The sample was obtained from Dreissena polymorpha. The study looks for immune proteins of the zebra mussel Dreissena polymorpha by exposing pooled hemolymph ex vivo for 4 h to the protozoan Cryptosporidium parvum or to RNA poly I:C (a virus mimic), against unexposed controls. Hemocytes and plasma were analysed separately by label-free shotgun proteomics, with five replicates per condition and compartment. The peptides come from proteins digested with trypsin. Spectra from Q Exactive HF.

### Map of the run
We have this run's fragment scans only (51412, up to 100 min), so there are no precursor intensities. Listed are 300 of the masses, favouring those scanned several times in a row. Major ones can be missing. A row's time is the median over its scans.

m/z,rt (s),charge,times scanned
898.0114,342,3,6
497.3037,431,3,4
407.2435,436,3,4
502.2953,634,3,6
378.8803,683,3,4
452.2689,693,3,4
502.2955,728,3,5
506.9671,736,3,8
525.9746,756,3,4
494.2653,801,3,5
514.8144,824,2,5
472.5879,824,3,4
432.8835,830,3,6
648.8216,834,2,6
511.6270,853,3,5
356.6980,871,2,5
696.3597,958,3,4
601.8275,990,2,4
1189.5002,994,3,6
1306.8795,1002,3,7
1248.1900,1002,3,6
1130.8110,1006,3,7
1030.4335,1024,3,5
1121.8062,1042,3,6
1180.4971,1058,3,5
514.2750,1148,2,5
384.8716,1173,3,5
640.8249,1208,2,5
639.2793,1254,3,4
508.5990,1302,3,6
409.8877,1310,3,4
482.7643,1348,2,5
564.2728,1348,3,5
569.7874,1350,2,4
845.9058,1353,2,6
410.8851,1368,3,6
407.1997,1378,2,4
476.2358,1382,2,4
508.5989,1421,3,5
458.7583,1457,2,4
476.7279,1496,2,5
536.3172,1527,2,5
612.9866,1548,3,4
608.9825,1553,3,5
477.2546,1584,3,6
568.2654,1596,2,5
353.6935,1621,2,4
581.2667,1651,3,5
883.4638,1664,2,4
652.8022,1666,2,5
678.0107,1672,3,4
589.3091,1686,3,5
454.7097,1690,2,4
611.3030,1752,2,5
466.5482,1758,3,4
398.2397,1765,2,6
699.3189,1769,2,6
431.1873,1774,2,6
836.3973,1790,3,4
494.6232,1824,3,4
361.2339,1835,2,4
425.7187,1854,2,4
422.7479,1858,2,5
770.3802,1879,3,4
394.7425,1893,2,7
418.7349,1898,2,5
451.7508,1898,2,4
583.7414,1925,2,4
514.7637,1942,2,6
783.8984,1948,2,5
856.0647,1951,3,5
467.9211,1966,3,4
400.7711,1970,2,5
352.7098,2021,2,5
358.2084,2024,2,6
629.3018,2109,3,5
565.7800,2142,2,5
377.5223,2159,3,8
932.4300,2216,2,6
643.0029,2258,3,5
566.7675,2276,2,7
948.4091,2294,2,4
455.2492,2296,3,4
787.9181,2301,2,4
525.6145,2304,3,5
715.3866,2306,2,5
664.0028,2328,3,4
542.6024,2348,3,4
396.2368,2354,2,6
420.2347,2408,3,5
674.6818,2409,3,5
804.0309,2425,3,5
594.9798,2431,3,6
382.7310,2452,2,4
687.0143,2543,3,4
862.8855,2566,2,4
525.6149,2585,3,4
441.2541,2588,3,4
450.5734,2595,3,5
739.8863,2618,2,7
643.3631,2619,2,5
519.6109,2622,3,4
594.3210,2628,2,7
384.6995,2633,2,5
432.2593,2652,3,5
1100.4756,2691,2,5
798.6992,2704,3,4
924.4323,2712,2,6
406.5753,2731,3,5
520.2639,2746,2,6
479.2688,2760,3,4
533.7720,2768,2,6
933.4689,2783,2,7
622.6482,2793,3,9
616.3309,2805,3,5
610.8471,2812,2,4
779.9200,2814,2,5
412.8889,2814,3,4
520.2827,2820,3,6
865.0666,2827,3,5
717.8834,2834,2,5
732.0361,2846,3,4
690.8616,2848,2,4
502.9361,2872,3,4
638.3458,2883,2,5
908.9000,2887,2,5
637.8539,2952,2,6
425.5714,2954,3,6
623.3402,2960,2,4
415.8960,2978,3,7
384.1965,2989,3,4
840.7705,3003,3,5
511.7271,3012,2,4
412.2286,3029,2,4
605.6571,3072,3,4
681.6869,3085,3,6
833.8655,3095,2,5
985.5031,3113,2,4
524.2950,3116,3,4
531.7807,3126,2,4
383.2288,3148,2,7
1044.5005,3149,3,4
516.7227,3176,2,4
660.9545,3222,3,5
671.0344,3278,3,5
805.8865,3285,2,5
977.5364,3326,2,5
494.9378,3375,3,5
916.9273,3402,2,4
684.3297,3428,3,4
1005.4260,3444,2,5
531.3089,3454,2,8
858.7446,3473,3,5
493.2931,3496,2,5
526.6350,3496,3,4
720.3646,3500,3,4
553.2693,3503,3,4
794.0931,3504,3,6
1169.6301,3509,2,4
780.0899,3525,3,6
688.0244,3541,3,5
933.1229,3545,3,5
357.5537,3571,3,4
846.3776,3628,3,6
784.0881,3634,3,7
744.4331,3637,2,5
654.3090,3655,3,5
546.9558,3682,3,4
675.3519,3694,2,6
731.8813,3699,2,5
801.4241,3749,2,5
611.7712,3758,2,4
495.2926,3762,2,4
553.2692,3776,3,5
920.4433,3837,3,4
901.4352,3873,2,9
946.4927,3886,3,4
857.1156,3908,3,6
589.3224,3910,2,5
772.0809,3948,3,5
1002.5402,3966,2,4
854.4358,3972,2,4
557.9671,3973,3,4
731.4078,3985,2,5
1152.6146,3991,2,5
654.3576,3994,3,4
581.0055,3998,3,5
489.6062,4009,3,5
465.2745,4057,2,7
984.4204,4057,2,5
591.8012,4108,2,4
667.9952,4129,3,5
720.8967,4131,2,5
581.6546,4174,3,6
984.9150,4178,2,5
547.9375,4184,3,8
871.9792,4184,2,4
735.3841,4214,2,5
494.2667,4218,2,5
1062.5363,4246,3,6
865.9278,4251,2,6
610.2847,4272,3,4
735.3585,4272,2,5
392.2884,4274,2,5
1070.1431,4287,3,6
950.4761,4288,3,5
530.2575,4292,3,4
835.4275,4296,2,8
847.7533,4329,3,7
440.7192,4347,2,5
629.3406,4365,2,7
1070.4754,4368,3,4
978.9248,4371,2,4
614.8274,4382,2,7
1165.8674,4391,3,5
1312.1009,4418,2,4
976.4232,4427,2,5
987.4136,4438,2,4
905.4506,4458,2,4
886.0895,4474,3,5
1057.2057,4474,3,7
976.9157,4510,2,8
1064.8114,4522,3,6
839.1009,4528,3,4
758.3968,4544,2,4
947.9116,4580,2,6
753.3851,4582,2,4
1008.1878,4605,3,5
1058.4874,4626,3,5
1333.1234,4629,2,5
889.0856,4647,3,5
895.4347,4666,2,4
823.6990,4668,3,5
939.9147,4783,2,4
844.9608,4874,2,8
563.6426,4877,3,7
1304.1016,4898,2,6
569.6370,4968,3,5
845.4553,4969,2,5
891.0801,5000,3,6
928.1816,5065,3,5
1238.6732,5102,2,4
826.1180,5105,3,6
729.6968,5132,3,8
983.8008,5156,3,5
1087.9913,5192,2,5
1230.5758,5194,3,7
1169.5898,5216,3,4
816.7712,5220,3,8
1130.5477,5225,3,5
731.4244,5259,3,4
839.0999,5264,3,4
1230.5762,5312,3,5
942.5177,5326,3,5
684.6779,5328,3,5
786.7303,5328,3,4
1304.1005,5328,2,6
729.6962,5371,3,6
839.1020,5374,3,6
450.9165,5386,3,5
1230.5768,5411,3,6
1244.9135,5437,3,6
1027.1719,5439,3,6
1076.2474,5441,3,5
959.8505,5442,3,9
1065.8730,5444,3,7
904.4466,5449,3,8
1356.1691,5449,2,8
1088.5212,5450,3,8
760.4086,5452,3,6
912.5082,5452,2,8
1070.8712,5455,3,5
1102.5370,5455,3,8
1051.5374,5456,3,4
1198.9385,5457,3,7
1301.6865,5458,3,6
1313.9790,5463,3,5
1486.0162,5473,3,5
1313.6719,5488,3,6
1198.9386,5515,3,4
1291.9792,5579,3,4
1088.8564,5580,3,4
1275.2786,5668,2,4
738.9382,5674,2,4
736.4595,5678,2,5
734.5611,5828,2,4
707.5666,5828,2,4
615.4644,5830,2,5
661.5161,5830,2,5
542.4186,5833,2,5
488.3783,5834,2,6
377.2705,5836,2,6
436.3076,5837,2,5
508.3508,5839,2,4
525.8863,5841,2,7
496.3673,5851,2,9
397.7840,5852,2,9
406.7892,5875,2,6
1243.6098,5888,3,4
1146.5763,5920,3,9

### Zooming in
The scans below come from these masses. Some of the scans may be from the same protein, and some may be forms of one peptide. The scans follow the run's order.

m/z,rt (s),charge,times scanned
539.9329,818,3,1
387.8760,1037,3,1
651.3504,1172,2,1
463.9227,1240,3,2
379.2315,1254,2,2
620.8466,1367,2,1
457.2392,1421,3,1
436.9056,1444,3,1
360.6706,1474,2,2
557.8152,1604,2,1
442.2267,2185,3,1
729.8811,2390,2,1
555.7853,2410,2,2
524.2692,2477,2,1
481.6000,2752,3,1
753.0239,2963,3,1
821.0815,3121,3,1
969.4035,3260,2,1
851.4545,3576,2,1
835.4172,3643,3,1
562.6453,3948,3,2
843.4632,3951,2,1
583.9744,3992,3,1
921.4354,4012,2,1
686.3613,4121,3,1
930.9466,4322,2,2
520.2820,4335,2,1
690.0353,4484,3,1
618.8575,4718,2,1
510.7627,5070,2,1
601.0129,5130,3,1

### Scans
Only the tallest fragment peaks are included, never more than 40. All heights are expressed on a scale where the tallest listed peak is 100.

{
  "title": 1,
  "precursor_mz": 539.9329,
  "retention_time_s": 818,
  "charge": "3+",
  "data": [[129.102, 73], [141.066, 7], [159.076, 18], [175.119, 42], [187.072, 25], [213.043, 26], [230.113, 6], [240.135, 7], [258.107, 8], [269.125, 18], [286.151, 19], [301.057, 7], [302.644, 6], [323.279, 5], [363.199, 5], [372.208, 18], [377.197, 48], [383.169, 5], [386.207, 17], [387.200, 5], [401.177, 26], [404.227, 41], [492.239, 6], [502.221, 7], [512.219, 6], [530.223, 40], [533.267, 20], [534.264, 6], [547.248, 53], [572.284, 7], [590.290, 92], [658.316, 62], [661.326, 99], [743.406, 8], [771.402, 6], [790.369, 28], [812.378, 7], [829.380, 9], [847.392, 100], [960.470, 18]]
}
Likeliest peptide: no peptide assigned

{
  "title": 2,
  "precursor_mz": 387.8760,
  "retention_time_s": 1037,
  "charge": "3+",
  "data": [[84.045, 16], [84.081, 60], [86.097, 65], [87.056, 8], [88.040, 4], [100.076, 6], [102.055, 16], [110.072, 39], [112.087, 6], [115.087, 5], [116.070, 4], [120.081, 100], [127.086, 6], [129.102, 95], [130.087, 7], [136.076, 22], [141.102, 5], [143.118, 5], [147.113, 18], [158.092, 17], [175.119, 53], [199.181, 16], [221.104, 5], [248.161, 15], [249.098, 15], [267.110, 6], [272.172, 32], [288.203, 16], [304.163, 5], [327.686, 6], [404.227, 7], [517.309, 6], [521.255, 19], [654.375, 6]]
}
Likeliest peptide: unassigned

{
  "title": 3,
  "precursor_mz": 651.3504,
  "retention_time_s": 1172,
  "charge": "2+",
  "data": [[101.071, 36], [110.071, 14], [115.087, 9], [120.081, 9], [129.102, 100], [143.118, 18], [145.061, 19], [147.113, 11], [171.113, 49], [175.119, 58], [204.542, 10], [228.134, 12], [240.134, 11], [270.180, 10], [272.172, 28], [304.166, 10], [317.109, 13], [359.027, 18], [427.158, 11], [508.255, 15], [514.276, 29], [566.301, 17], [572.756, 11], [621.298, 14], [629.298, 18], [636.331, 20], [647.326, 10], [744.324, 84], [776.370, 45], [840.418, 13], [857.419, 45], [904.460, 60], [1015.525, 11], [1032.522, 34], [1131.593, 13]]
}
Likeliest peptide: AVVQKEC(cam)AQIR (0.90)
From: Clathrin/coatomer adaptor adaptin-like N-terminal domain-containing protein (DPMN_180020, A0A9D4EF66)
Fragment annotation: 101.071: imm Q | 143.118: a2 | 171.113: b2 | 175.119: y1 | 270.180: b3 | 508.255: y8-NH3(2+) | 566.301: y9(2+) | 647.326: y5 | 776.370: y6 | 904.460: y7 | 1032.522: y8 | 1131.593: y9

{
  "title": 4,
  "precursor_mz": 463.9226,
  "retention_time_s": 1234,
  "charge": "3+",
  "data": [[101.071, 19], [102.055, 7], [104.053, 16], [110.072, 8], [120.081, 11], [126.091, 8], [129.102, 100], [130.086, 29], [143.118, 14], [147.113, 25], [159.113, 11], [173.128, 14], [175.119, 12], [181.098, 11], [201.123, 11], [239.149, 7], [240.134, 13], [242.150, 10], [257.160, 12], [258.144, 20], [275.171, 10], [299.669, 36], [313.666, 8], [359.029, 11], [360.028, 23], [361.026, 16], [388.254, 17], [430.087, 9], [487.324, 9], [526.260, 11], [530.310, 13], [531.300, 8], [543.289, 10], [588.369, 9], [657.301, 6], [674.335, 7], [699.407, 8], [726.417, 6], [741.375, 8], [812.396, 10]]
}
Likeliest peptide: KREEMQTVLQK (0.99)
From: Large ribosomal subunit protein eL36 (DPMN_048300, A0A9D4DAZ4)
Fragment annotation: 101.071: imm Q | 102.055: imm E | 104.053: imm M | 129.102: y1-H2O | 130.086: y1-NH3 | 147.113: y1 | 257.160: y2-H2O | 258.144: y2-NH3 | 275.171: y2 | 388.254: y3 | 487.324: y4 | 526.260: b4-NH3 | 543.289: b4 | 588.369: y5 | 657.301: b5-NH3 | 674.335: b5 | 699.407: y6-NH3

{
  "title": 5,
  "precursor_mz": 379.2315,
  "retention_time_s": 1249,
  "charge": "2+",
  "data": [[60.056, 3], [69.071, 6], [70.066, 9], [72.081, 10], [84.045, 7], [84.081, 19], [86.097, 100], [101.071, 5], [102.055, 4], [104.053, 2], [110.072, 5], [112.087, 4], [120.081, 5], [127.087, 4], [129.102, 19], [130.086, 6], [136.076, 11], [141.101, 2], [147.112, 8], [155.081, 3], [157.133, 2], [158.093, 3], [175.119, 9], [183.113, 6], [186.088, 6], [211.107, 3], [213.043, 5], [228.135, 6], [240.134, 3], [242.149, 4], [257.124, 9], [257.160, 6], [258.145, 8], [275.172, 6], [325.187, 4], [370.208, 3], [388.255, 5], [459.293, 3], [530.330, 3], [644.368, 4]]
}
Likeliest peptide: INAALQK (0.99)
From: Cytoplasmic FMR1-interacting protein (DPMN_115326, A0A9D4QTN1)
Fragment annotation: 84.045: imm Q-NH3 | 84.081: imm K-NH3 | 86.097: imm L/I | 101.071: imm Q | 129.102: y1-H2O | 130.086: y1-NH3 | 147.112: y1 | 158.093: internal-NA-CO | 186.088: internal-NA | 211.107: b2-NH3 | 228.135: b2 | 242.149: internal-LQ | 257.124: internal-NAA | 257.160: y2-H2O | 258.145: y2-NH3 | 275.172: y2 | 370.208: b4 | 388.255: y3 | 459.293: y4 | 530.330: y5 | 644.368: y6

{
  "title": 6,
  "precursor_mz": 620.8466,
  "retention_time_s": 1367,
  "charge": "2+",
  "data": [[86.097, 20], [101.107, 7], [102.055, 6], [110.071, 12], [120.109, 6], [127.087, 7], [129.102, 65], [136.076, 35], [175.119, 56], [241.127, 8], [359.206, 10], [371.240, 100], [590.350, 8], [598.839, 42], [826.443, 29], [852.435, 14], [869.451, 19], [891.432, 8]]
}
Likeliest peptide: unknown

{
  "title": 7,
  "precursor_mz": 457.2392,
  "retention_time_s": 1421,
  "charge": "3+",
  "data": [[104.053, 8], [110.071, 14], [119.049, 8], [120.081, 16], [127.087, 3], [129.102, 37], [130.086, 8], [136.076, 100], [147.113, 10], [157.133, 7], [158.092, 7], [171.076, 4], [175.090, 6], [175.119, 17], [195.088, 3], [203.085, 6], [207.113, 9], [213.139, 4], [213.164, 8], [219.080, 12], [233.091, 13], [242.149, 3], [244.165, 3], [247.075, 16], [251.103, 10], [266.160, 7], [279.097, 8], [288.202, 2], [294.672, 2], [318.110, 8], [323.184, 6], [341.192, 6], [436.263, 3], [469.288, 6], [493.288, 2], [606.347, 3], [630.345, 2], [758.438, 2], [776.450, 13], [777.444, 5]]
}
Likeliest peptide: YDMAIGLHKGHK (0.99)
From: Large ribosomal subunit protein eL36 (DPMN_048300, A0A9D4DAZ4)
Fragment annotation: 104.053: imm M | 110.071: imm H | 129.102: y1-H2O | 130.086: y1-NH3 | 136.076: imm Y | 147.113: y1 | 175.090: internal-MA-CO | 195.088: internal-GH | 203.085: internal-MA | 219.080: internal-DM-CO | 242.149: internal-AIG | 247.075: internal-DM | 251.103: a2 | 266.160: y2-H2O | 279.097: b2 | 318.110: internal-DMA | 323.184: y3-H2O | 341.192: y3 | 436.263: internal-GLHK | 469.288: y4 | 606.347: y5 | 776.450: y7

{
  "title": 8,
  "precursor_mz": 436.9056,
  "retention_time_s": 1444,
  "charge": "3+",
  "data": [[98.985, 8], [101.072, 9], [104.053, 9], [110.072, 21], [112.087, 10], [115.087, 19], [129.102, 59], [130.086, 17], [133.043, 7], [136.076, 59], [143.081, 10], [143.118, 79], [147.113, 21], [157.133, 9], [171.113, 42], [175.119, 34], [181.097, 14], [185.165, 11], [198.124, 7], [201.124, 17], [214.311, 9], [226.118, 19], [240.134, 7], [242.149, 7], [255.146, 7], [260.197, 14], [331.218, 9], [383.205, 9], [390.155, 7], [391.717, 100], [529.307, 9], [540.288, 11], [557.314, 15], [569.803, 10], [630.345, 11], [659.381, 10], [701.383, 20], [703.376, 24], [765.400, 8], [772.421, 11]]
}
Likeliest peptide: VALQDPQPERR (0.99)
From: SERRATE/Ars2 N-terminal domain-containing protein (DPMN_101523, A0A9D4LIX3)
Fragment annotation: 101.072: imm Q | 112.087: imm R-NH3 | 143.118: a2 | 171.113: b2 | 175.119: y1 | 198.124: internal-PQ-CO | 226.118: internal-PQ | 331.218: y2 | 383.205: y6-NH3(2+) | 391.717: y6(2+) | 540.288: y4-NH3 | 557.314: y4 | 569.803: y9(2+) | 765.400: y6-NH3
Probably co-isolated: VAASGPELK/2 at m/z 436.25, with 147.113: y1 | 242.149: b3 | 260.197: y2 | 630.345: y6 | 701.383: y7 | 772.421: y8

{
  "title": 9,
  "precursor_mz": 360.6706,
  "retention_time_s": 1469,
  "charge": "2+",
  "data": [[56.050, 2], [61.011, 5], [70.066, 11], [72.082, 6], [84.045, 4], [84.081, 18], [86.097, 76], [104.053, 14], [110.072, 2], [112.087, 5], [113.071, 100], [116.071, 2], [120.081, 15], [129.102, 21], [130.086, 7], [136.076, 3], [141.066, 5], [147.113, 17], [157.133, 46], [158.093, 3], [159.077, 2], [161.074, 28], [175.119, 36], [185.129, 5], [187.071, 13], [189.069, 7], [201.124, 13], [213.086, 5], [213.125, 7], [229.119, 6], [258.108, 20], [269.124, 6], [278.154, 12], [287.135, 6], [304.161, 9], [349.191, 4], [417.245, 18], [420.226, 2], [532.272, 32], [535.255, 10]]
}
Likeliest peptide: no peptide assigned

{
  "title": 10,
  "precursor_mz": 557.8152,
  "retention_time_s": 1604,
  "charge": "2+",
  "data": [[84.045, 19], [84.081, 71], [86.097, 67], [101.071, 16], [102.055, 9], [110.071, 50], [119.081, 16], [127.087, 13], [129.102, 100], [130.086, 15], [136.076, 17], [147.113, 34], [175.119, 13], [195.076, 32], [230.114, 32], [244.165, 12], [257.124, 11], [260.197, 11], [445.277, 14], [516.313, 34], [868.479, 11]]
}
Likeliest peptide: TQQQIAGQLK (0.95)
From: RNA-binding protein 42 (DPMN_176341, A0A9D4E838)
Fragment annotation: 84.045: imm Q-NH3 | 84.081: imm K-NH3 | 86.097: imm L/I | 101.071: imm Q | 129.102: y1-H2O | 130.086: y1-NH3 | 147.113: y1 | 230.114: b2 | 257.124: internal-AGQ | 260.197: y2 | 445.277: y4 | 516.313: y5

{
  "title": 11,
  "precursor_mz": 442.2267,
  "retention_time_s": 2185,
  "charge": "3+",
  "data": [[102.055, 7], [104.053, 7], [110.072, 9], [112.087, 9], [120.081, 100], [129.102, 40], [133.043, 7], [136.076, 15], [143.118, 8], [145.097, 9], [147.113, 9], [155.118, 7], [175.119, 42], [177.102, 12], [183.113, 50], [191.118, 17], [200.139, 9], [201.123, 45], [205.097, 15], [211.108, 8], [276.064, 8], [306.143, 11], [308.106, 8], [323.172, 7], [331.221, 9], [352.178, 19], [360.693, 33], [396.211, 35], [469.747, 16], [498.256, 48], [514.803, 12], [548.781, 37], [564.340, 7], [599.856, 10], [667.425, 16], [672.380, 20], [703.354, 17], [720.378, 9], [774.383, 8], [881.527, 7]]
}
Likeliest peptide: EVTGFAPYERR (0.99)
From: Large ribosomal subunit protein eL36 (DPMN_048300, A0A9D4DAZ4)
Fragment annotation: 102.055: a1 | 112.087: imm R-NH3 | 120.081: imm F | 136.076: imm Y | 175.119: y1 | 177.102: internal-GF-CO | 201.123: a2 | 205.097: internal-GF | 211.108: b2-H2O | 306.143: internal-TGF | 331.221: y2 | 352.178: y5-NH3(2+) | 360.693: y5(2+) | 396.211: y6(2+) | 469.747: y7(2+) | 498.256: y8(2+) | 548.781: y9(2+) | 703.354: y5-NH3 | 720.378: y5 | 774.383: y6-NH3

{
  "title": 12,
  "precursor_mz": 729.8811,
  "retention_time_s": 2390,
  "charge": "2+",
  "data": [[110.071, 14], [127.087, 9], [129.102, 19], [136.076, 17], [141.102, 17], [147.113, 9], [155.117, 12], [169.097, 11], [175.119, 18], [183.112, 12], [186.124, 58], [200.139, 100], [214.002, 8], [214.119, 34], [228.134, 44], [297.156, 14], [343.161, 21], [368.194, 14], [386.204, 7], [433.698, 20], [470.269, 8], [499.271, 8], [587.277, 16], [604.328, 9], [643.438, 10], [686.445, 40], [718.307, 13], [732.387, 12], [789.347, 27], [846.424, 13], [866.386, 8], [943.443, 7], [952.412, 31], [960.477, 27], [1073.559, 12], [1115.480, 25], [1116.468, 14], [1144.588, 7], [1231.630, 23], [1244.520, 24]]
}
Likeliest peptide: NISAINNGANTLEK (0.99)
From: t-SNARE coiled-coil homology domain-containing protein (DPMN_006300, A0A9D4MV06)
Fragment annotation: 129.102: y1-H2O | 147.113: y1 | 200.139: a2 | 228.134: b2 | 297.156: b3-H2O | 368.194: b4-H2O | 386.204: b4 | 604.328: y5 | 732.387: y7 | 846.424: y8 | 943.443: y9-NH3 | 960.477: y9 | 1073.559: y10 | 1144.588: y11 | 1231.630: y12
Probably co-isolated: NVEYYAMGHMSR/2 at m/z 729.32, with 175.119: y1 | 214.119: b2 | 343.161: b3 | 718.307: y6 | 789.347: y7 | 952.412: y8 | 1115.480: y9 | 1244.520: y10

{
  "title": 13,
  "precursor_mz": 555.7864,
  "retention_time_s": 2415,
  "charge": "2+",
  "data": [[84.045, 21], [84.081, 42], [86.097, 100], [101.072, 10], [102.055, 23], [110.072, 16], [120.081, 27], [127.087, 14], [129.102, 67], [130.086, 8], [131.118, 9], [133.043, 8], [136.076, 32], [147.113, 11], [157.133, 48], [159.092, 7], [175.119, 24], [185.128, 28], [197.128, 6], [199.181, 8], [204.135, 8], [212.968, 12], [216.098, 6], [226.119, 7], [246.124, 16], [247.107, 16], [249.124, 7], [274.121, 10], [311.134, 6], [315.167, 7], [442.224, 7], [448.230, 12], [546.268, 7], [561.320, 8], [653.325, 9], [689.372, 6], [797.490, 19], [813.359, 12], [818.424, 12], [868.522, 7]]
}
Likeliest peptide: ALLC(cam)ATNYKG (0.90)
From: Cytochrome b (CYTB, A0A1P8NLW1)
Fragment annotation: 84.081: imm K-NH3 | 86.097: imm L/I | 133.043: imm C(cam) | 136.076: imm Y | 157.133: a2 | 185.128: b2 | 204.135: y2 | 653.325: y6 | 813.359: y7

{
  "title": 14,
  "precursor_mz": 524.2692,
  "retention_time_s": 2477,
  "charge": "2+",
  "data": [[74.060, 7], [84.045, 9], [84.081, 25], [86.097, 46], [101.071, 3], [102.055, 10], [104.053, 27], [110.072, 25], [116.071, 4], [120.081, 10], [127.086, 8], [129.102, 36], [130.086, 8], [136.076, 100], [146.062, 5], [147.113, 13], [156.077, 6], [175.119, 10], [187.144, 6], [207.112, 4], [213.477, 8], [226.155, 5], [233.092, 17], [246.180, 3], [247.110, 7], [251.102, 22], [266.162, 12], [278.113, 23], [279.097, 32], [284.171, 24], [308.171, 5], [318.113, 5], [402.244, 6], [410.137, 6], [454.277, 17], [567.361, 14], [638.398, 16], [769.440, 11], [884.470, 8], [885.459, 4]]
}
Against scan 7, the neutral mass is about 322.17 Da lighter. Shared peaks include scan 7's b2 and y1. Moved by the same mass: scan 7's y5 to 284.171 (y2 here), y7 to 454.277 (y4 here).
Likeliest peptide: YDMAIGLHK (0.99)
From: Large ribosomal subunit protein eL36 (DPMN_048300, A0A9D4DAZ4)
Fragment annotation: 84.081: imm K-NH3 | 86.097: imm L/I | 104.053: imm M | 110.072: imm H | 129.102: y1-H2O | 130.086: y1-NH3 | 136.076: imm Y | 147.113: y1 | 251.102: a2 | 266.162: y2-H2O | 279.097: b2 | 284.171: y2 | 308.171: internal-GLH | 318.113: internal-DMA | 410.137: b3 | 454.277: y4 | 567.361: y5 | 638.398: y6 | 769.440: y7 | 884.470: y8

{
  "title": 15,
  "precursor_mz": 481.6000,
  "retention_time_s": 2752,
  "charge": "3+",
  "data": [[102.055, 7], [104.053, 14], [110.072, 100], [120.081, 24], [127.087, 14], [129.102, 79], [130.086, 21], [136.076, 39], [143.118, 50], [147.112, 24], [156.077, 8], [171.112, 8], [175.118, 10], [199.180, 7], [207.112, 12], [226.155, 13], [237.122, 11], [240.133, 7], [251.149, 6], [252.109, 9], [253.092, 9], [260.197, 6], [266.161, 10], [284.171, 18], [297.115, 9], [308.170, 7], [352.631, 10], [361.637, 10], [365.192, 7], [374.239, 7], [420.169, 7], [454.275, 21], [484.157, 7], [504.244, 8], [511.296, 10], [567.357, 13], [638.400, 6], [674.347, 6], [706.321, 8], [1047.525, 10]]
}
Relative to scan 14, the neutral mass is about 395.25 Da heavier. Shared peaks include scan 14's y1, y2, y4, y5 and y6. Shifted by that mass: scan 14's b2 to 674.347 (b6 here).
Likeliest peptide: GLPKYDMAIGLHK (0.99)
From: Large ribosomal subunit protein eL36 (DPMN_048300, A0A9D4DAZ4)
Fragment annotation: 104.053: imm M | 110.072: imm H | 129.102: y1-H2O | 130.086: y1-NH3 | 136.076: imm Y | 143.118: a2 | 147.112: y1 | 171.112: b2 | 226.155: internal-PK | 251.149: internal-LH | 266.161: y2-H2O | 284.171: y2 | 308.170: internal-GLH | 454.275: y4 | 504.244: internal-PKYD | 567.357: y5 | 638.400: y6 | 674.347: b6 | 706.321: internal-PKYDMA | 1047.525: y9

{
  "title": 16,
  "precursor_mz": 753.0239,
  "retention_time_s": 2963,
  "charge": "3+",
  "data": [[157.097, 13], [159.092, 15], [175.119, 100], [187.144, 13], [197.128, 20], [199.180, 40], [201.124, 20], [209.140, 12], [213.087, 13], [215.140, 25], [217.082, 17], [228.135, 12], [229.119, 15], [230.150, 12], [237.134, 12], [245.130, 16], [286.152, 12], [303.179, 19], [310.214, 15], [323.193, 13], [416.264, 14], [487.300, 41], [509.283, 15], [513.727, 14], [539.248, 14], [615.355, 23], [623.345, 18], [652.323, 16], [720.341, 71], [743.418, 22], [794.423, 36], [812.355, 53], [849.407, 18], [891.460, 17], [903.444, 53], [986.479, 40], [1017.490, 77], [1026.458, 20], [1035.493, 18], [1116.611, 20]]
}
Likeliest peptide: AAVC(cam)HLC(cam)VDTLNC(cam)QQALQR (0.99)
From: Alpha-soluble NSF attachment protein (DPMN_101682, A0A9D4R8J9)
Fragment annotation: 175.119: y1 | 187.144: internal-TL-CO | 197.128: internal-TL-H2O | 215.140: internal-TL | 217.082: internal-DT | 228.135: internal-LN | 286.152: y2-NH3 | 303.179: y2 | 416.264: y3 | 487.300: y4 | 513.727: b9(2+) | 539.248: b5 | 615.355: y5 | 652.323: b6 | 743.418: y6 | 812.355: b7 | 903.444: y7 | 1017.490: y8 | 1026.458: b9

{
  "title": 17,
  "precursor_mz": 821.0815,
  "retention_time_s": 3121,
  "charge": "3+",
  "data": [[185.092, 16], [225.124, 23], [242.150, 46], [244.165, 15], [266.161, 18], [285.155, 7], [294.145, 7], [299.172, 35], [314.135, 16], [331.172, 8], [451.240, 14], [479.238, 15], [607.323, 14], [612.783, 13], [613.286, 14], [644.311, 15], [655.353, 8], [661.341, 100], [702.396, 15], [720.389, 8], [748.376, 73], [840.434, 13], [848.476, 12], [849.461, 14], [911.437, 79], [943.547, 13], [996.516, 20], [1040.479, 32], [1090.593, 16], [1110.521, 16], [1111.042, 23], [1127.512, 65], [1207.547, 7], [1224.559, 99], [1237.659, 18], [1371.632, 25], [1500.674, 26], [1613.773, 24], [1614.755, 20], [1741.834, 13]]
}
Likeliest peptide: IQGVGQHKIEFPSEYSPNRFQ (0.99)
From: Signal peptidase complex subunit 3 (DPMN_116223, A0A9D4KNK7)
Fragment annotation: 185.092: internal-PS | 225.124: b2-NH3 | 242.150: b2 | 266.161: internal-HK | 285.155: internal-QGV | 294.145: y2 | 299.172: b3 | 314.135: internal-PSE | 331.172: y5(2+) | 451.240: internal-GQHK | 612.783: y10(2+) | 613.286: y10(2+) isotope | 644.311: y5-NH3 | 661.341: y5 | 720.389: b7 | 748.376: y6 | 848.476: b8 | 911.437: y7 | 943.547: b9-H2O | 1040.479: y8 | 1090.593: b10 | 1127.512: y9 | 1207.547: y10-NH3 | 1224.559: y10 | 1237.659: b11 | 1371.632: y11 | 1500.674: y12 | 1613.773: y13 | 1741.834: y14

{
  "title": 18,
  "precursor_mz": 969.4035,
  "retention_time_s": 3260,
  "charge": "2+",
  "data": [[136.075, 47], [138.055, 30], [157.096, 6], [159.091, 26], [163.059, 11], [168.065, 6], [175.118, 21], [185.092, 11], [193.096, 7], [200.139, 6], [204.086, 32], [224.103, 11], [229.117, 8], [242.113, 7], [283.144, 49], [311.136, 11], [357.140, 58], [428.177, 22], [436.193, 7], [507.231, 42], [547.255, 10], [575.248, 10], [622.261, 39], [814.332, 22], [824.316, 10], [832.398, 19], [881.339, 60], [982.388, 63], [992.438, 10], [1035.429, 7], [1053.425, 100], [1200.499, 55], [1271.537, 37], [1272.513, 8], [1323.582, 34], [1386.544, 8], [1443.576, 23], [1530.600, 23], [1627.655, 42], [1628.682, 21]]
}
Likeliest peptide: FYPSGDAFATGSDDATC(cam)R (0.99)
From: Guanine nucleotide-binding protein subunit beta-5 (DPMN_110978, A0A9D4QNJ0)
Fragment annotation: 136.075: imm Y | 157.096: internal-PS-CO | 175.118: y1 | 185.092: internal-PS | 224.103: internal-PSG-H2O | 242.113: internal-PSG | 283.144: a2 | 311.136: b2 | 357.140: internal-PSGD | 428.177: internal-PSGDA | 436.193: y3 | 507.231: y4 | 575.248: internal-PSGDAF | 622.261: y5 | 814.332: y16(2+) | 824.316: y7 | 881.339: y8 | 982.388: y9 | 1035.429: y10-H2O | 1053.425: y10 | 1200.499: y11 | 1271.537: y12 | 1386.544: y13 | 1443.576: y14 | 1530.600: y15 | 1627.655: y16

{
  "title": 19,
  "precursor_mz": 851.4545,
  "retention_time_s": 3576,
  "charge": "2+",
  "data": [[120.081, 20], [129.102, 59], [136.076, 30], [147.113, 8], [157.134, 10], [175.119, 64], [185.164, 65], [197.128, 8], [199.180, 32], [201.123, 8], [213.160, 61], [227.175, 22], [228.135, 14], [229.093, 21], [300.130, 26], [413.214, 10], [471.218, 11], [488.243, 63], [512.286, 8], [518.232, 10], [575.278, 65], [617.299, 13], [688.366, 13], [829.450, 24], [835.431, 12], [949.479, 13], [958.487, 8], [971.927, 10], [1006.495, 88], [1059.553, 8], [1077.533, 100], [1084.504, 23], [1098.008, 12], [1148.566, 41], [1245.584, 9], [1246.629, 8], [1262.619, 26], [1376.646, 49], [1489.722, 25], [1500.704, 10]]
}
Likeliest peptide: IVINNAAGNFISPSER (0.90)
From: 2,4-dienoyl-CoA reductase, mitochondrial (DPMN_170479, A0A9D4DZC3)
Fragment annotation: 120.081: imm F | 175.119: y1 | 185.164: a2 | 201.123: internal-IS | 213.160: b2 | 228.135: internal-IN | 229.093: internal-NN | 300.130: internal-NNA | 413.214: internal-INNA | 471.218: y4-NH3 | 488.243: y4 | 575.278: y5 | 688.366: y6 | 835.431: y7 | 949.479: y8 | 1006.495: y9 | 1077.533: y10 | 1148.566: y11 | 1245.584: y12-NH3 | 1262.619: y12 | 1376.646: y13 | 1489.722: y14

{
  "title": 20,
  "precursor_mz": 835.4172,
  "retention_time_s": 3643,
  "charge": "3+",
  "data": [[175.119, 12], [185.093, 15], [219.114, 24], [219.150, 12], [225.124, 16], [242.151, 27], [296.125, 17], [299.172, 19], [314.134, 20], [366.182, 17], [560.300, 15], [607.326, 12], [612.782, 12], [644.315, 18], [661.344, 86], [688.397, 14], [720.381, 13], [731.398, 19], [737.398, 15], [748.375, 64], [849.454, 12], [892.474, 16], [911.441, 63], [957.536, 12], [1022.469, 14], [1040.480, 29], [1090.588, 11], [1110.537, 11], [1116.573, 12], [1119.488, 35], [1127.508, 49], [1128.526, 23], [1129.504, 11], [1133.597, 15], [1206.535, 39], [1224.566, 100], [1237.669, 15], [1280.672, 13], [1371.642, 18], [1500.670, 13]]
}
Likeliest peptide: no reliable match

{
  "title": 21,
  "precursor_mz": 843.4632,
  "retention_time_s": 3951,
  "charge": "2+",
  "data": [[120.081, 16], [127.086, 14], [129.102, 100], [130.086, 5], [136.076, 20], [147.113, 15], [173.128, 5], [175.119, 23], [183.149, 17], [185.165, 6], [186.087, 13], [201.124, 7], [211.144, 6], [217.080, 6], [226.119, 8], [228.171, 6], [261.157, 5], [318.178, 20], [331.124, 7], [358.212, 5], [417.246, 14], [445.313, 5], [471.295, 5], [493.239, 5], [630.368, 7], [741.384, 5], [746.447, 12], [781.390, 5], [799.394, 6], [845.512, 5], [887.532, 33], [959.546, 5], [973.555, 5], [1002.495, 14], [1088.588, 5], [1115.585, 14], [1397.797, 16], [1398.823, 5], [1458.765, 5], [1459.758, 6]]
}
Likeliest peptide: VKNDDNIPFLLVGNK (0.90)
From: small monomeric GTPase (DPMN_059928, A0A9D4C4B5)
Fragment annotation: 120.081: imm F | 129.102: y1-H2O | 130.086: y1-NH3 | 147.113: y1 | 211.144: b2-NH3 | 228.171: b2 | 261.157: y2 | 318.178: y3 | 358.212: internal-IPF | 417.246: y4 | 471.295: internal-IPFL | 781.390: b7-H2O | 799.394: b7 | 887.532: y8 | 1458.765: y13 | 1459.758: y13 isotope
Probably co-isolated: GQNALKEM(ox)LQPLVENVVSDKGLK/3 at m/z 842.79, with 186.087: b2 | 445.313: y4 | 746.447: y7 | 845.512: y8 | 1397.797: y13

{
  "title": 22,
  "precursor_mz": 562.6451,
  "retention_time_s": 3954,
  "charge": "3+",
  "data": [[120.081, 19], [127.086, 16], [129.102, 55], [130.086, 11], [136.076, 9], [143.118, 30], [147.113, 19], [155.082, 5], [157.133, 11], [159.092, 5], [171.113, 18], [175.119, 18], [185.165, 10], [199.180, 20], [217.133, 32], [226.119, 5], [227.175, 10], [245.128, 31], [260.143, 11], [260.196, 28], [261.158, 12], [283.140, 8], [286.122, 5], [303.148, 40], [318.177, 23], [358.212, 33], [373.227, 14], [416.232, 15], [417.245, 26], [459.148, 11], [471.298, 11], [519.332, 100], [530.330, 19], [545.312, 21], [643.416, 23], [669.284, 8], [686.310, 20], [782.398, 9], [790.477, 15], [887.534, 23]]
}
Same neutral mass as scan 21, in a different charge state and at about the same time. Recurring here: that scan's y1, y2, y3, y4 and y8.
Likeliest peptide: VKNDDNIPFLLVGNK (0.99)
From: small monomeric GTPase (DPMN_059928, A0A9D4C4B5)
Fragment annotation: 120.081: imm F | 129.102: y1-H2O | 130.086: y1-NH3 | 147.113: y1 | 261.158: y2 | 318.177: y3 | 358.212: internal-IPF | 417.245: y4 | 459.148: internal-NDDN | 471.298: internal-IPFL | 530.330: y5 | 643.416: y6 | 669.284: b6-NH3 | 686.310: b6 | 790.477: y7 | 887.534: y8

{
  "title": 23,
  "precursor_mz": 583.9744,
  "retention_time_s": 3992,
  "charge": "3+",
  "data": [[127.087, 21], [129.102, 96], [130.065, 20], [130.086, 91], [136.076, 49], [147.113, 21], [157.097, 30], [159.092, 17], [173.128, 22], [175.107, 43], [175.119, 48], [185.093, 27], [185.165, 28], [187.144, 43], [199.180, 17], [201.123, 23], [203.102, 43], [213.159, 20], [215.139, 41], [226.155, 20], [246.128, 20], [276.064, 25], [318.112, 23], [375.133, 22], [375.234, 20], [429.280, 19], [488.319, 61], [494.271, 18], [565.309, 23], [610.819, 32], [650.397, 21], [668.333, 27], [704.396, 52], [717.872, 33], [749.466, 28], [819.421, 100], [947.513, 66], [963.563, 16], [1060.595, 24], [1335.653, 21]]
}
Likeliest peptide: TTIVDC(cam)LKDTDISIR (0.99)
From: Clathrin/coatomer adaptor adaptin-like N-terminal domain-containing protein (DPMN_180020, A0A9D4EF66)
Fragment annotation: 173.128: internal-IS-CO | 175.107: a2 | 175.119: y1 | 185.093: b2-H2O | 185.165: internal-IV-CO | 187.144: internal-TI-CO | 201.123: internal-IS | 203.102: b2 | 213.159: internal-IV | 215.139: internal-TI | 276.064: internal-DC(cam) | 375.133: internal-VDC(cam) | 375.234: y3 | 488.319: y4 | 610.819: y10(2+) | 668.333: y11(2+) | 704.396: y6 | 717.872: y12(2+) | 819.421: y7 | 947.513: y8 | 1060.595: y9 | 1335.653: y11

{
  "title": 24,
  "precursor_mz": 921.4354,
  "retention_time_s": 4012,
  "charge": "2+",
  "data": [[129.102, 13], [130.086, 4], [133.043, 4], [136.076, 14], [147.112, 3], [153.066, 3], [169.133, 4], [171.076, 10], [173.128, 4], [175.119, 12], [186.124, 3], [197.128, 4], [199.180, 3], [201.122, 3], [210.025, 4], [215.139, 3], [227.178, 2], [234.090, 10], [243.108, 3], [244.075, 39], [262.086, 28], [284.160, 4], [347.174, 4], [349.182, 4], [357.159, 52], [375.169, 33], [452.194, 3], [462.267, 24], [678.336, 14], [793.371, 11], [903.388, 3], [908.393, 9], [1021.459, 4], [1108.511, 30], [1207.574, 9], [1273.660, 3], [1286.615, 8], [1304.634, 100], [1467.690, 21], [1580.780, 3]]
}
Likeliest peptide: C(cam)TIYPVSLDDTDISSR (0.99)
From: Guanine nucleotide-binding protein subunit beta-5 (DPMN_110978, A0A9D4QNJ0)
Fragment annotation: 133.043: a1 | 136.076: imm Y | 169.133: internal-PV-CO | 173.128: internal-SL-CO | 175.119: y1 | 197.128: internal-PV | 201.122: internal-SL | 215.139: internal-TI | 234.090: a2 | 244.075: b2-H2O | 262.086: b2 | 284.160: internal-PVS | 347.174: a3 | 349.182: y3 | 357.159: b3-H2O | 375.169: b3 | 462.267: y4 | 678.336: y6 | 793.371: y7 | 908.393: y8 | 1108.511: y10 | 1207.574: y11 | 1286.615: y12-H2O | 1304.634: y12 | 1467.690: y13 | 1580.780: y14

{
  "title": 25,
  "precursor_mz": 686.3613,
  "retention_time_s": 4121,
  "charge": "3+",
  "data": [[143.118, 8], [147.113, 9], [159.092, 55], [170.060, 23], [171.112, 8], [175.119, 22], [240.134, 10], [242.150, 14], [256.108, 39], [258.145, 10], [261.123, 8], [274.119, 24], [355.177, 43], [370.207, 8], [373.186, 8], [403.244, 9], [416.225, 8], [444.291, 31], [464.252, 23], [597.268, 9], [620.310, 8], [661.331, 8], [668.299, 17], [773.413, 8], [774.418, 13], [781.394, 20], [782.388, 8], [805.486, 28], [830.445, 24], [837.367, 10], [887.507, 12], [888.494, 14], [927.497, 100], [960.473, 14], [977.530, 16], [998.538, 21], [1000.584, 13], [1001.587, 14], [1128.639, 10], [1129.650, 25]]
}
Likeliest peptide: AGVDVFAIGIGPNVDSQELR (0.60) or anything else (0.40)
From: VWFA domain-containing protein (DPMN_108701, A0A9D4QMB7), if the peptide is right
Fragment annotation: 175.119: y1 | 773.413: b8 | 830.445: b9 | 960.473: y8

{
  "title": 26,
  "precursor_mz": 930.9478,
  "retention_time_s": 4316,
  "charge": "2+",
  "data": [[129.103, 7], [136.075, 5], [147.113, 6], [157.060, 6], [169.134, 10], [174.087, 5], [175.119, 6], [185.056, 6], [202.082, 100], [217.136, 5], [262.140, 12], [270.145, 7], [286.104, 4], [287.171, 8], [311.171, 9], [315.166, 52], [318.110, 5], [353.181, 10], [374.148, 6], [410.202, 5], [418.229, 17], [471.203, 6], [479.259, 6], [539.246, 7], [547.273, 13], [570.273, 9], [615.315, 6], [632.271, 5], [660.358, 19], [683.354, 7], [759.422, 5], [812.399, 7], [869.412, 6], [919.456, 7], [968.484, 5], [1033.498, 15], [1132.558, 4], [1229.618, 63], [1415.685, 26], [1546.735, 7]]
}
Likeliest peptide: SNLMGEPVNC(cam)VLEGVDK (0.99)
From: Alpha-2-macroglobulin domain-containing protein (DPMN_187017, A0A9D4DPQ8)
Fragment annotation: 129.103: y1-H2O | 147.113: y1 | 174.087: a2 | 185.056: b2-NH3 | 202.082: b2 | 262.140: y2 | 287.171: a3 | 311.171: internal-PVN | 315.166: b3 | 318.110: internal-MGE | 374.148: internal-VNC(cam) | 418.229: y4 | 471.203: internal-PVNC(cam) | 547.273: y5 | 570.273: internal-PVNC(cam)V | 615.315: y11(2+) | 632.271: b6 | 660.358: y6 | 683.354: internal-PVNC(cam)VL | 759.422: y7 | 919.456: y8 | 1033.498: y9 | 1132.558: y10 | 1229.618: y11 | 1415.685: y13 | 1546.735: y14

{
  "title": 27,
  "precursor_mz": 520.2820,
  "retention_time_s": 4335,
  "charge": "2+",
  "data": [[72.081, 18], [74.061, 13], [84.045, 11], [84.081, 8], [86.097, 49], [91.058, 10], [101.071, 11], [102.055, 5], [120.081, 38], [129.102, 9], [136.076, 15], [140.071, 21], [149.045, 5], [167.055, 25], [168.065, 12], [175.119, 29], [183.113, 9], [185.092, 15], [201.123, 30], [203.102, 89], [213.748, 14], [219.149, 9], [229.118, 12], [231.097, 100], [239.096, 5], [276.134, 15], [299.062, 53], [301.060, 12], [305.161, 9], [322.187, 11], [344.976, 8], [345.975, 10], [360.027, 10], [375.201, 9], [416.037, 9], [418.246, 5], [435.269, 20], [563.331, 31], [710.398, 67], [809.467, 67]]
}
Likeliest peptide: TEVFQLFR (0.99)
From: Cytoplasmic FMR1-interacting protein (DPMN_115326, A0A9D4QTN1)
Fragment annotation: 72.081: imm V | 74.061: a1 | 84.045: imm E-H2O | 86.097: imm L/I | 101.071: imm Q | 102.055: imm E | 120.081: imm F | 175.119: y1 | 201.123: internal-EV-CO | 203.102: a2 | 229.118: internal-EV | 231.097: b2 | 276.134: internal-FQ | 305.161: y2-NH3 | 322.187: y2 | 375.201: internal-VFQ | 418.246: y3-NH3 | 435.269: y3 | 563.331: y4 | 710.398: y5 | 809.467: y6

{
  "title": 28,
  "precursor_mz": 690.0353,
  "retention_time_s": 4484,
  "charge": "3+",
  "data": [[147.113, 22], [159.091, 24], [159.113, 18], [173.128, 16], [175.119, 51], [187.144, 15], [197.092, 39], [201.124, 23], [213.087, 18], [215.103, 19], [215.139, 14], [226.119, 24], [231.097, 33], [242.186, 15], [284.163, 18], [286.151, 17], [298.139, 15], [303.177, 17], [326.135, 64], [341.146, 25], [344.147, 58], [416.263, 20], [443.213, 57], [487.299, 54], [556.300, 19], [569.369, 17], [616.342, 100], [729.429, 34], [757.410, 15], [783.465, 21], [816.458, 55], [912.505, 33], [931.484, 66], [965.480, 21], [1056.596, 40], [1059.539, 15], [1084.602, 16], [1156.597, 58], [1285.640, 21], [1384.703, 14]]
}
Likeliest peptide: (ac)-ATEVLKVEPQDSIEALQR (0.99)
From: Guanine nucleotide-binding protein subunit beta-5 (DPMN_110978, A0A9D4QNJ0)
Fragment annotation: 173.128: internal-SI-CO | 175.119: y1 | 197.092: b2-H2O | 201.124: internal-SI | 213.087: internal-TE-H2O | 215.103: b2 | 226.119: internal-PQ | 231.097: internal-TE | 242.186: internal-LK | 286.151: y2-NH3 | 303.177: y2 | 326.135: b3-H2O | 341.146: internal-PQD | 344.147: b3 | 416.263: y3 | 443.213: b4 | 487.299: y4 | 556.300: b5 | 616.342: y5 | 729.429: y6 | 783.465: b7 | 816.458: y7 | 912.505: b8 | 931.484: y8 | 1059.539: y9 | 1156.597: y10 | 1285.640: y11 | 1384.703: y12

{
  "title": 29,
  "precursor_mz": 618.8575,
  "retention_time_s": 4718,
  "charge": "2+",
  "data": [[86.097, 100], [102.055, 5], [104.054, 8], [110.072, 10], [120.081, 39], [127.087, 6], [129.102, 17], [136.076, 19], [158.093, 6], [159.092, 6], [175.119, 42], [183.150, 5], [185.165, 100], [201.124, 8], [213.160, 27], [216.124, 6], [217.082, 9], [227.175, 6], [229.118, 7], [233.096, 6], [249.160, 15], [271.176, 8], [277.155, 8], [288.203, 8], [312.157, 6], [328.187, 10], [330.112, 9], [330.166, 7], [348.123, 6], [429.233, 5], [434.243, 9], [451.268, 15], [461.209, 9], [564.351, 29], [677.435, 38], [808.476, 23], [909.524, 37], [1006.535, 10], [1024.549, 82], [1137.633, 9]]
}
Likeliest peptide: VLDTMILYLR (0.99)
From: SERRATE/Ars2 N-terminal domain-containing protein (DPMN_101523, A0A9D4LIX3)
Fragment annotation: 86.097: imm L/I | 104.054: imm M | 136.076: imm Y | 158.093: y1-NH3 | 175.119: y1 | 185.165: a2 | 201.124: internal-LD-CO | 213.160: b2 | 217.082: internal-DT | 227.175: internal-IL | 229.118: internal-LD | 233.096: internal-TM | 249.160: internal-LY-CO | 271.176: y2-NH3 | 277.155: internal-LY | 288.203: y2 | 312.157: internal-LDT-H2O | 328.187: b3 | 330.112: internal-DTM-H2O | 330.166: internal-LDT | 348.123: internal-DTM | 429.233: b4 | 434.243: y3-NH3 | 451.268: y3 | 461.209: internal-LDTM | 564.351: y4 | 677.435: y5 | 808.476: y6 | 909.524: y7 | 1006.535: y8-H2O | 1024.549: y8 | 1137.633: y9

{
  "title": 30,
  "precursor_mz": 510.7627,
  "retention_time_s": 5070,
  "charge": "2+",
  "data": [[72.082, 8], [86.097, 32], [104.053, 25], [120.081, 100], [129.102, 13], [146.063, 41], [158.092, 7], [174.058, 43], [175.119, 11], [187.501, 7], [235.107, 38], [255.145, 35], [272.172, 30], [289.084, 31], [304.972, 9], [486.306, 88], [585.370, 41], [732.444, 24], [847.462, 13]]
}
Likeliest peptide: (ac)-MDFVTLPR (0.99)
From: NADP-dependent oxidoreductase domain-containing protein (DPMN_057833, A0A9D4HCP2)
Fragment annotation: 72.082: imm V | 86.097: imm L/I | 104.053: imm M | 120.081: imm F | 146.063: a1 | 158.092: y1-NH3 | 174.058: b1 | 175.119: y1 | 255.145: y2-NH3 | 272.172: y2 | 289.084: b2 | 486.306: y4 | 585.370: y5 | 732.444: y6 | 847.462: y7

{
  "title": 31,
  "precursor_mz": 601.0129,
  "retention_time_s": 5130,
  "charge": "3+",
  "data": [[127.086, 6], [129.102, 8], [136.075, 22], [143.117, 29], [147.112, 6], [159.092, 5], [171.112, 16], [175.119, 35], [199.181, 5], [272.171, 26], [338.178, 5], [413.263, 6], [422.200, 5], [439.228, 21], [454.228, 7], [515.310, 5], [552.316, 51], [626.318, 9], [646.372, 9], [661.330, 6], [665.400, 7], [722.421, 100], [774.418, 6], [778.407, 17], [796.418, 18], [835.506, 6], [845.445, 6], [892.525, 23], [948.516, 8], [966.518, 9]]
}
Likeliest peptide: TPGIGEAIGLGIGIITYR (0.99)
From: NADH dehydrogenase [ubiquinone] 1 subunit C2 (DPMN_106998, A0A9D4QKF8)
Fragment annotation: 136.075: imm Y | 171.112: a2 | 175.119: y1 | 338.178: y2 | 422.200: y3-NH3 | 439.228: y3 | 454.228: internal-PGIGE | 552.316: y4 | 626.318: b7 | 665.400: y5 | 722.421: y6 | 778.407: b9-H2O | 796.418: b9 | 835.506: y7 | 892.525: y8 | 948.516: b11-H2O | 966.518: b11

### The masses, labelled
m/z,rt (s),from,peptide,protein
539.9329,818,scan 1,unlabelled,-
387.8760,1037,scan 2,unlabelled,-
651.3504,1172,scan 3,AVVQKEC(cam)AQIR,Clathrin/coatomer adaptor adaptin-like N-terminal domain-containing protein (A0A9D4EF66)
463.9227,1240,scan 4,KREEMQTVLQK,Large ribosomal subunit protein eL36 (A0A9D4DAZ4)
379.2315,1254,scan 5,INAALQK,Cytoplasmic FMR1-interacting protein (A0A9D4QTN1)
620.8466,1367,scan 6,unlabelled,-
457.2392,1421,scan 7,YDMAIGLHKGHK,Large ribosomal subunit protein eL36 (A0A9D4DAZ4)
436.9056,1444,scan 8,VALQDPQPERR,SERRATE/Ars2 N-terminal domain-containing protein (A0A9D4LIX3)
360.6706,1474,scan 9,unlabelled,-
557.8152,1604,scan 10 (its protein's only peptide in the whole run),TQQQIAGQLK,RNA-binding protein 42 (A0A9D4E838) (rests on one peptide)
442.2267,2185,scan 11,EVTGFAPYERR,Large ribosomal subunit protein eL36 (A0A9D4DAZ4)
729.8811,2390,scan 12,NISAINNGANTLEK,t-SNARE coiled-coil homology domain-containing protein (A0A9D4MV06)
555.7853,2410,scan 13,ALLC(cam)ATNYKG,CYTB
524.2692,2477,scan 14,YDMAIGLHK,Large ribosomal subunit protein eL36 (A0A9D4DAZ4)
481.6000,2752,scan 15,GLPKYDMAIGLHK,Large ribosomal subunit protein eL36 (A0A9D4DAZ4)
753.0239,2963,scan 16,AAVC(cam)HLC(cam)VDTLNC(cam)QQALQR,Alpha-soluble NSF attachment protein (A0A9D4R8J9)
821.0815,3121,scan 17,IQGVGQHKIEFPSEYSPNRFQ,Signal peptidase complex subunit 3 (A0A9D4KNK7)
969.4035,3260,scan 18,FYPSGDAFATGSDDATC(cam)R,Guanine nucleotide-binding protein subunit beta-5 (A0A9D4QNJ0)
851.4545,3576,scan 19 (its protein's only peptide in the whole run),IVINNAAGNFISPSER,"2,4-dienoyl-CoA reductase, mitochondrial (A0A9D4DZC3) (rests on one peptide)"
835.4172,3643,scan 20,unlabelled,-
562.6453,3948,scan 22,VKNDDNIPFLLVGNK,small monomeric GTPase (A0A9D4C4B5)
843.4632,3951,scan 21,VKNDDNIPFLLVGNK,small monomeric GTPase (A0A9D4C4B5)
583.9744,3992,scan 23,TTIVDC(cam)LKDTDISIR,Clathrin/coatomer adaptor adaptin-like N-terminal domain-containing protein (A0A9D4EF66)
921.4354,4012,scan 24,C(cam)TIYPVSLDDTDISSR,Guanine nucleotide-binding protein subunit beta-5 (A0A9D4QNJ0)
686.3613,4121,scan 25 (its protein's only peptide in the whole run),AGVDVFAIGIGPNVDSQELR (uncertain),"VWFA domain-containing protein (A0A9D4QMB7), if the peptide is right (rests on one peptide)"
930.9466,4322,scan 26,SNLMGEPVNC(cam)VLEGVDK,Alpha-2-macroglobulin domain-containing protein (A0A9D4DPQ8)
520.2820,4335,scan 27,TEVFQLFR,Cytoplasmic FMR1-interacting protein (A0A9D4QTN1)
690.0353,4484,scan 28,(ac)-ATEVLKVEPQDSIEALQR,Guanine nucleotide-binding protein subunit beta-5 (A0A9D4QNJ0)
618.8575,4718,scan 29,VLDTMILYLR,SERRATE/Ars2 N-terminal domain-containing protein (A0A9D4LIX3)
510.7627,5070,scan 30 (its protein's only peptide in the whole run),(ac)-MDFVTLPR,NADP-dependent oxidoreductase domain-containing protein (A0A9D4HCP2) (rests on one peptide)
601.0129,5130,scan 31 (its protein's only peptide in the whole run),TPGIGEAIGLGIGIITYR,NADH dehydrogenase [ubiquinone] 1 subunit C2 (A0A9D4QKF8) (rests on one peptide)

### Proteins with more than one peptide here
- Scans 3 and 23: 2 peptides of Clathrin/coatomer adaptor adaptin-like N-terminal domain-containing protein (DPMN_180020, A0A9D4EF66). These scans cover residues 32-42 and 355-369 of its 369 residues.
- Scans 4, 7, 11, 14 and 15: 5 peptides of Large ribosomal subunit protein eL36 (DPMN_048300, A0A9D4DAZ4). These scans cover residues 2-17, 49-59 and 89-99 of its 108 residues.
- Scans 5 and 27: 2 peptides of Cytoplasmic FMR1-interacting protein (DPMN_115326, A0A9D4QTN1). These scans cover residues 804-810 and 1023-1030 of its 1299 residues.
- Scans 8 and 29: 2 peptides of SERRATE/Ars2 N-terminal domain-containing protein (DPMN_101523, A0A9D4LIX3). These scans cover residues 526-536 and 682-691 of its 794 residues.
- Scans 18, 24 and 28: 3 peptides of Guanine nucleotide-binding protein subunit beta-5 (DPMN_110978, A0A9D4QNJ0). These scans cover residues 2-19, 131-146 and 248-265 of its 354 residues.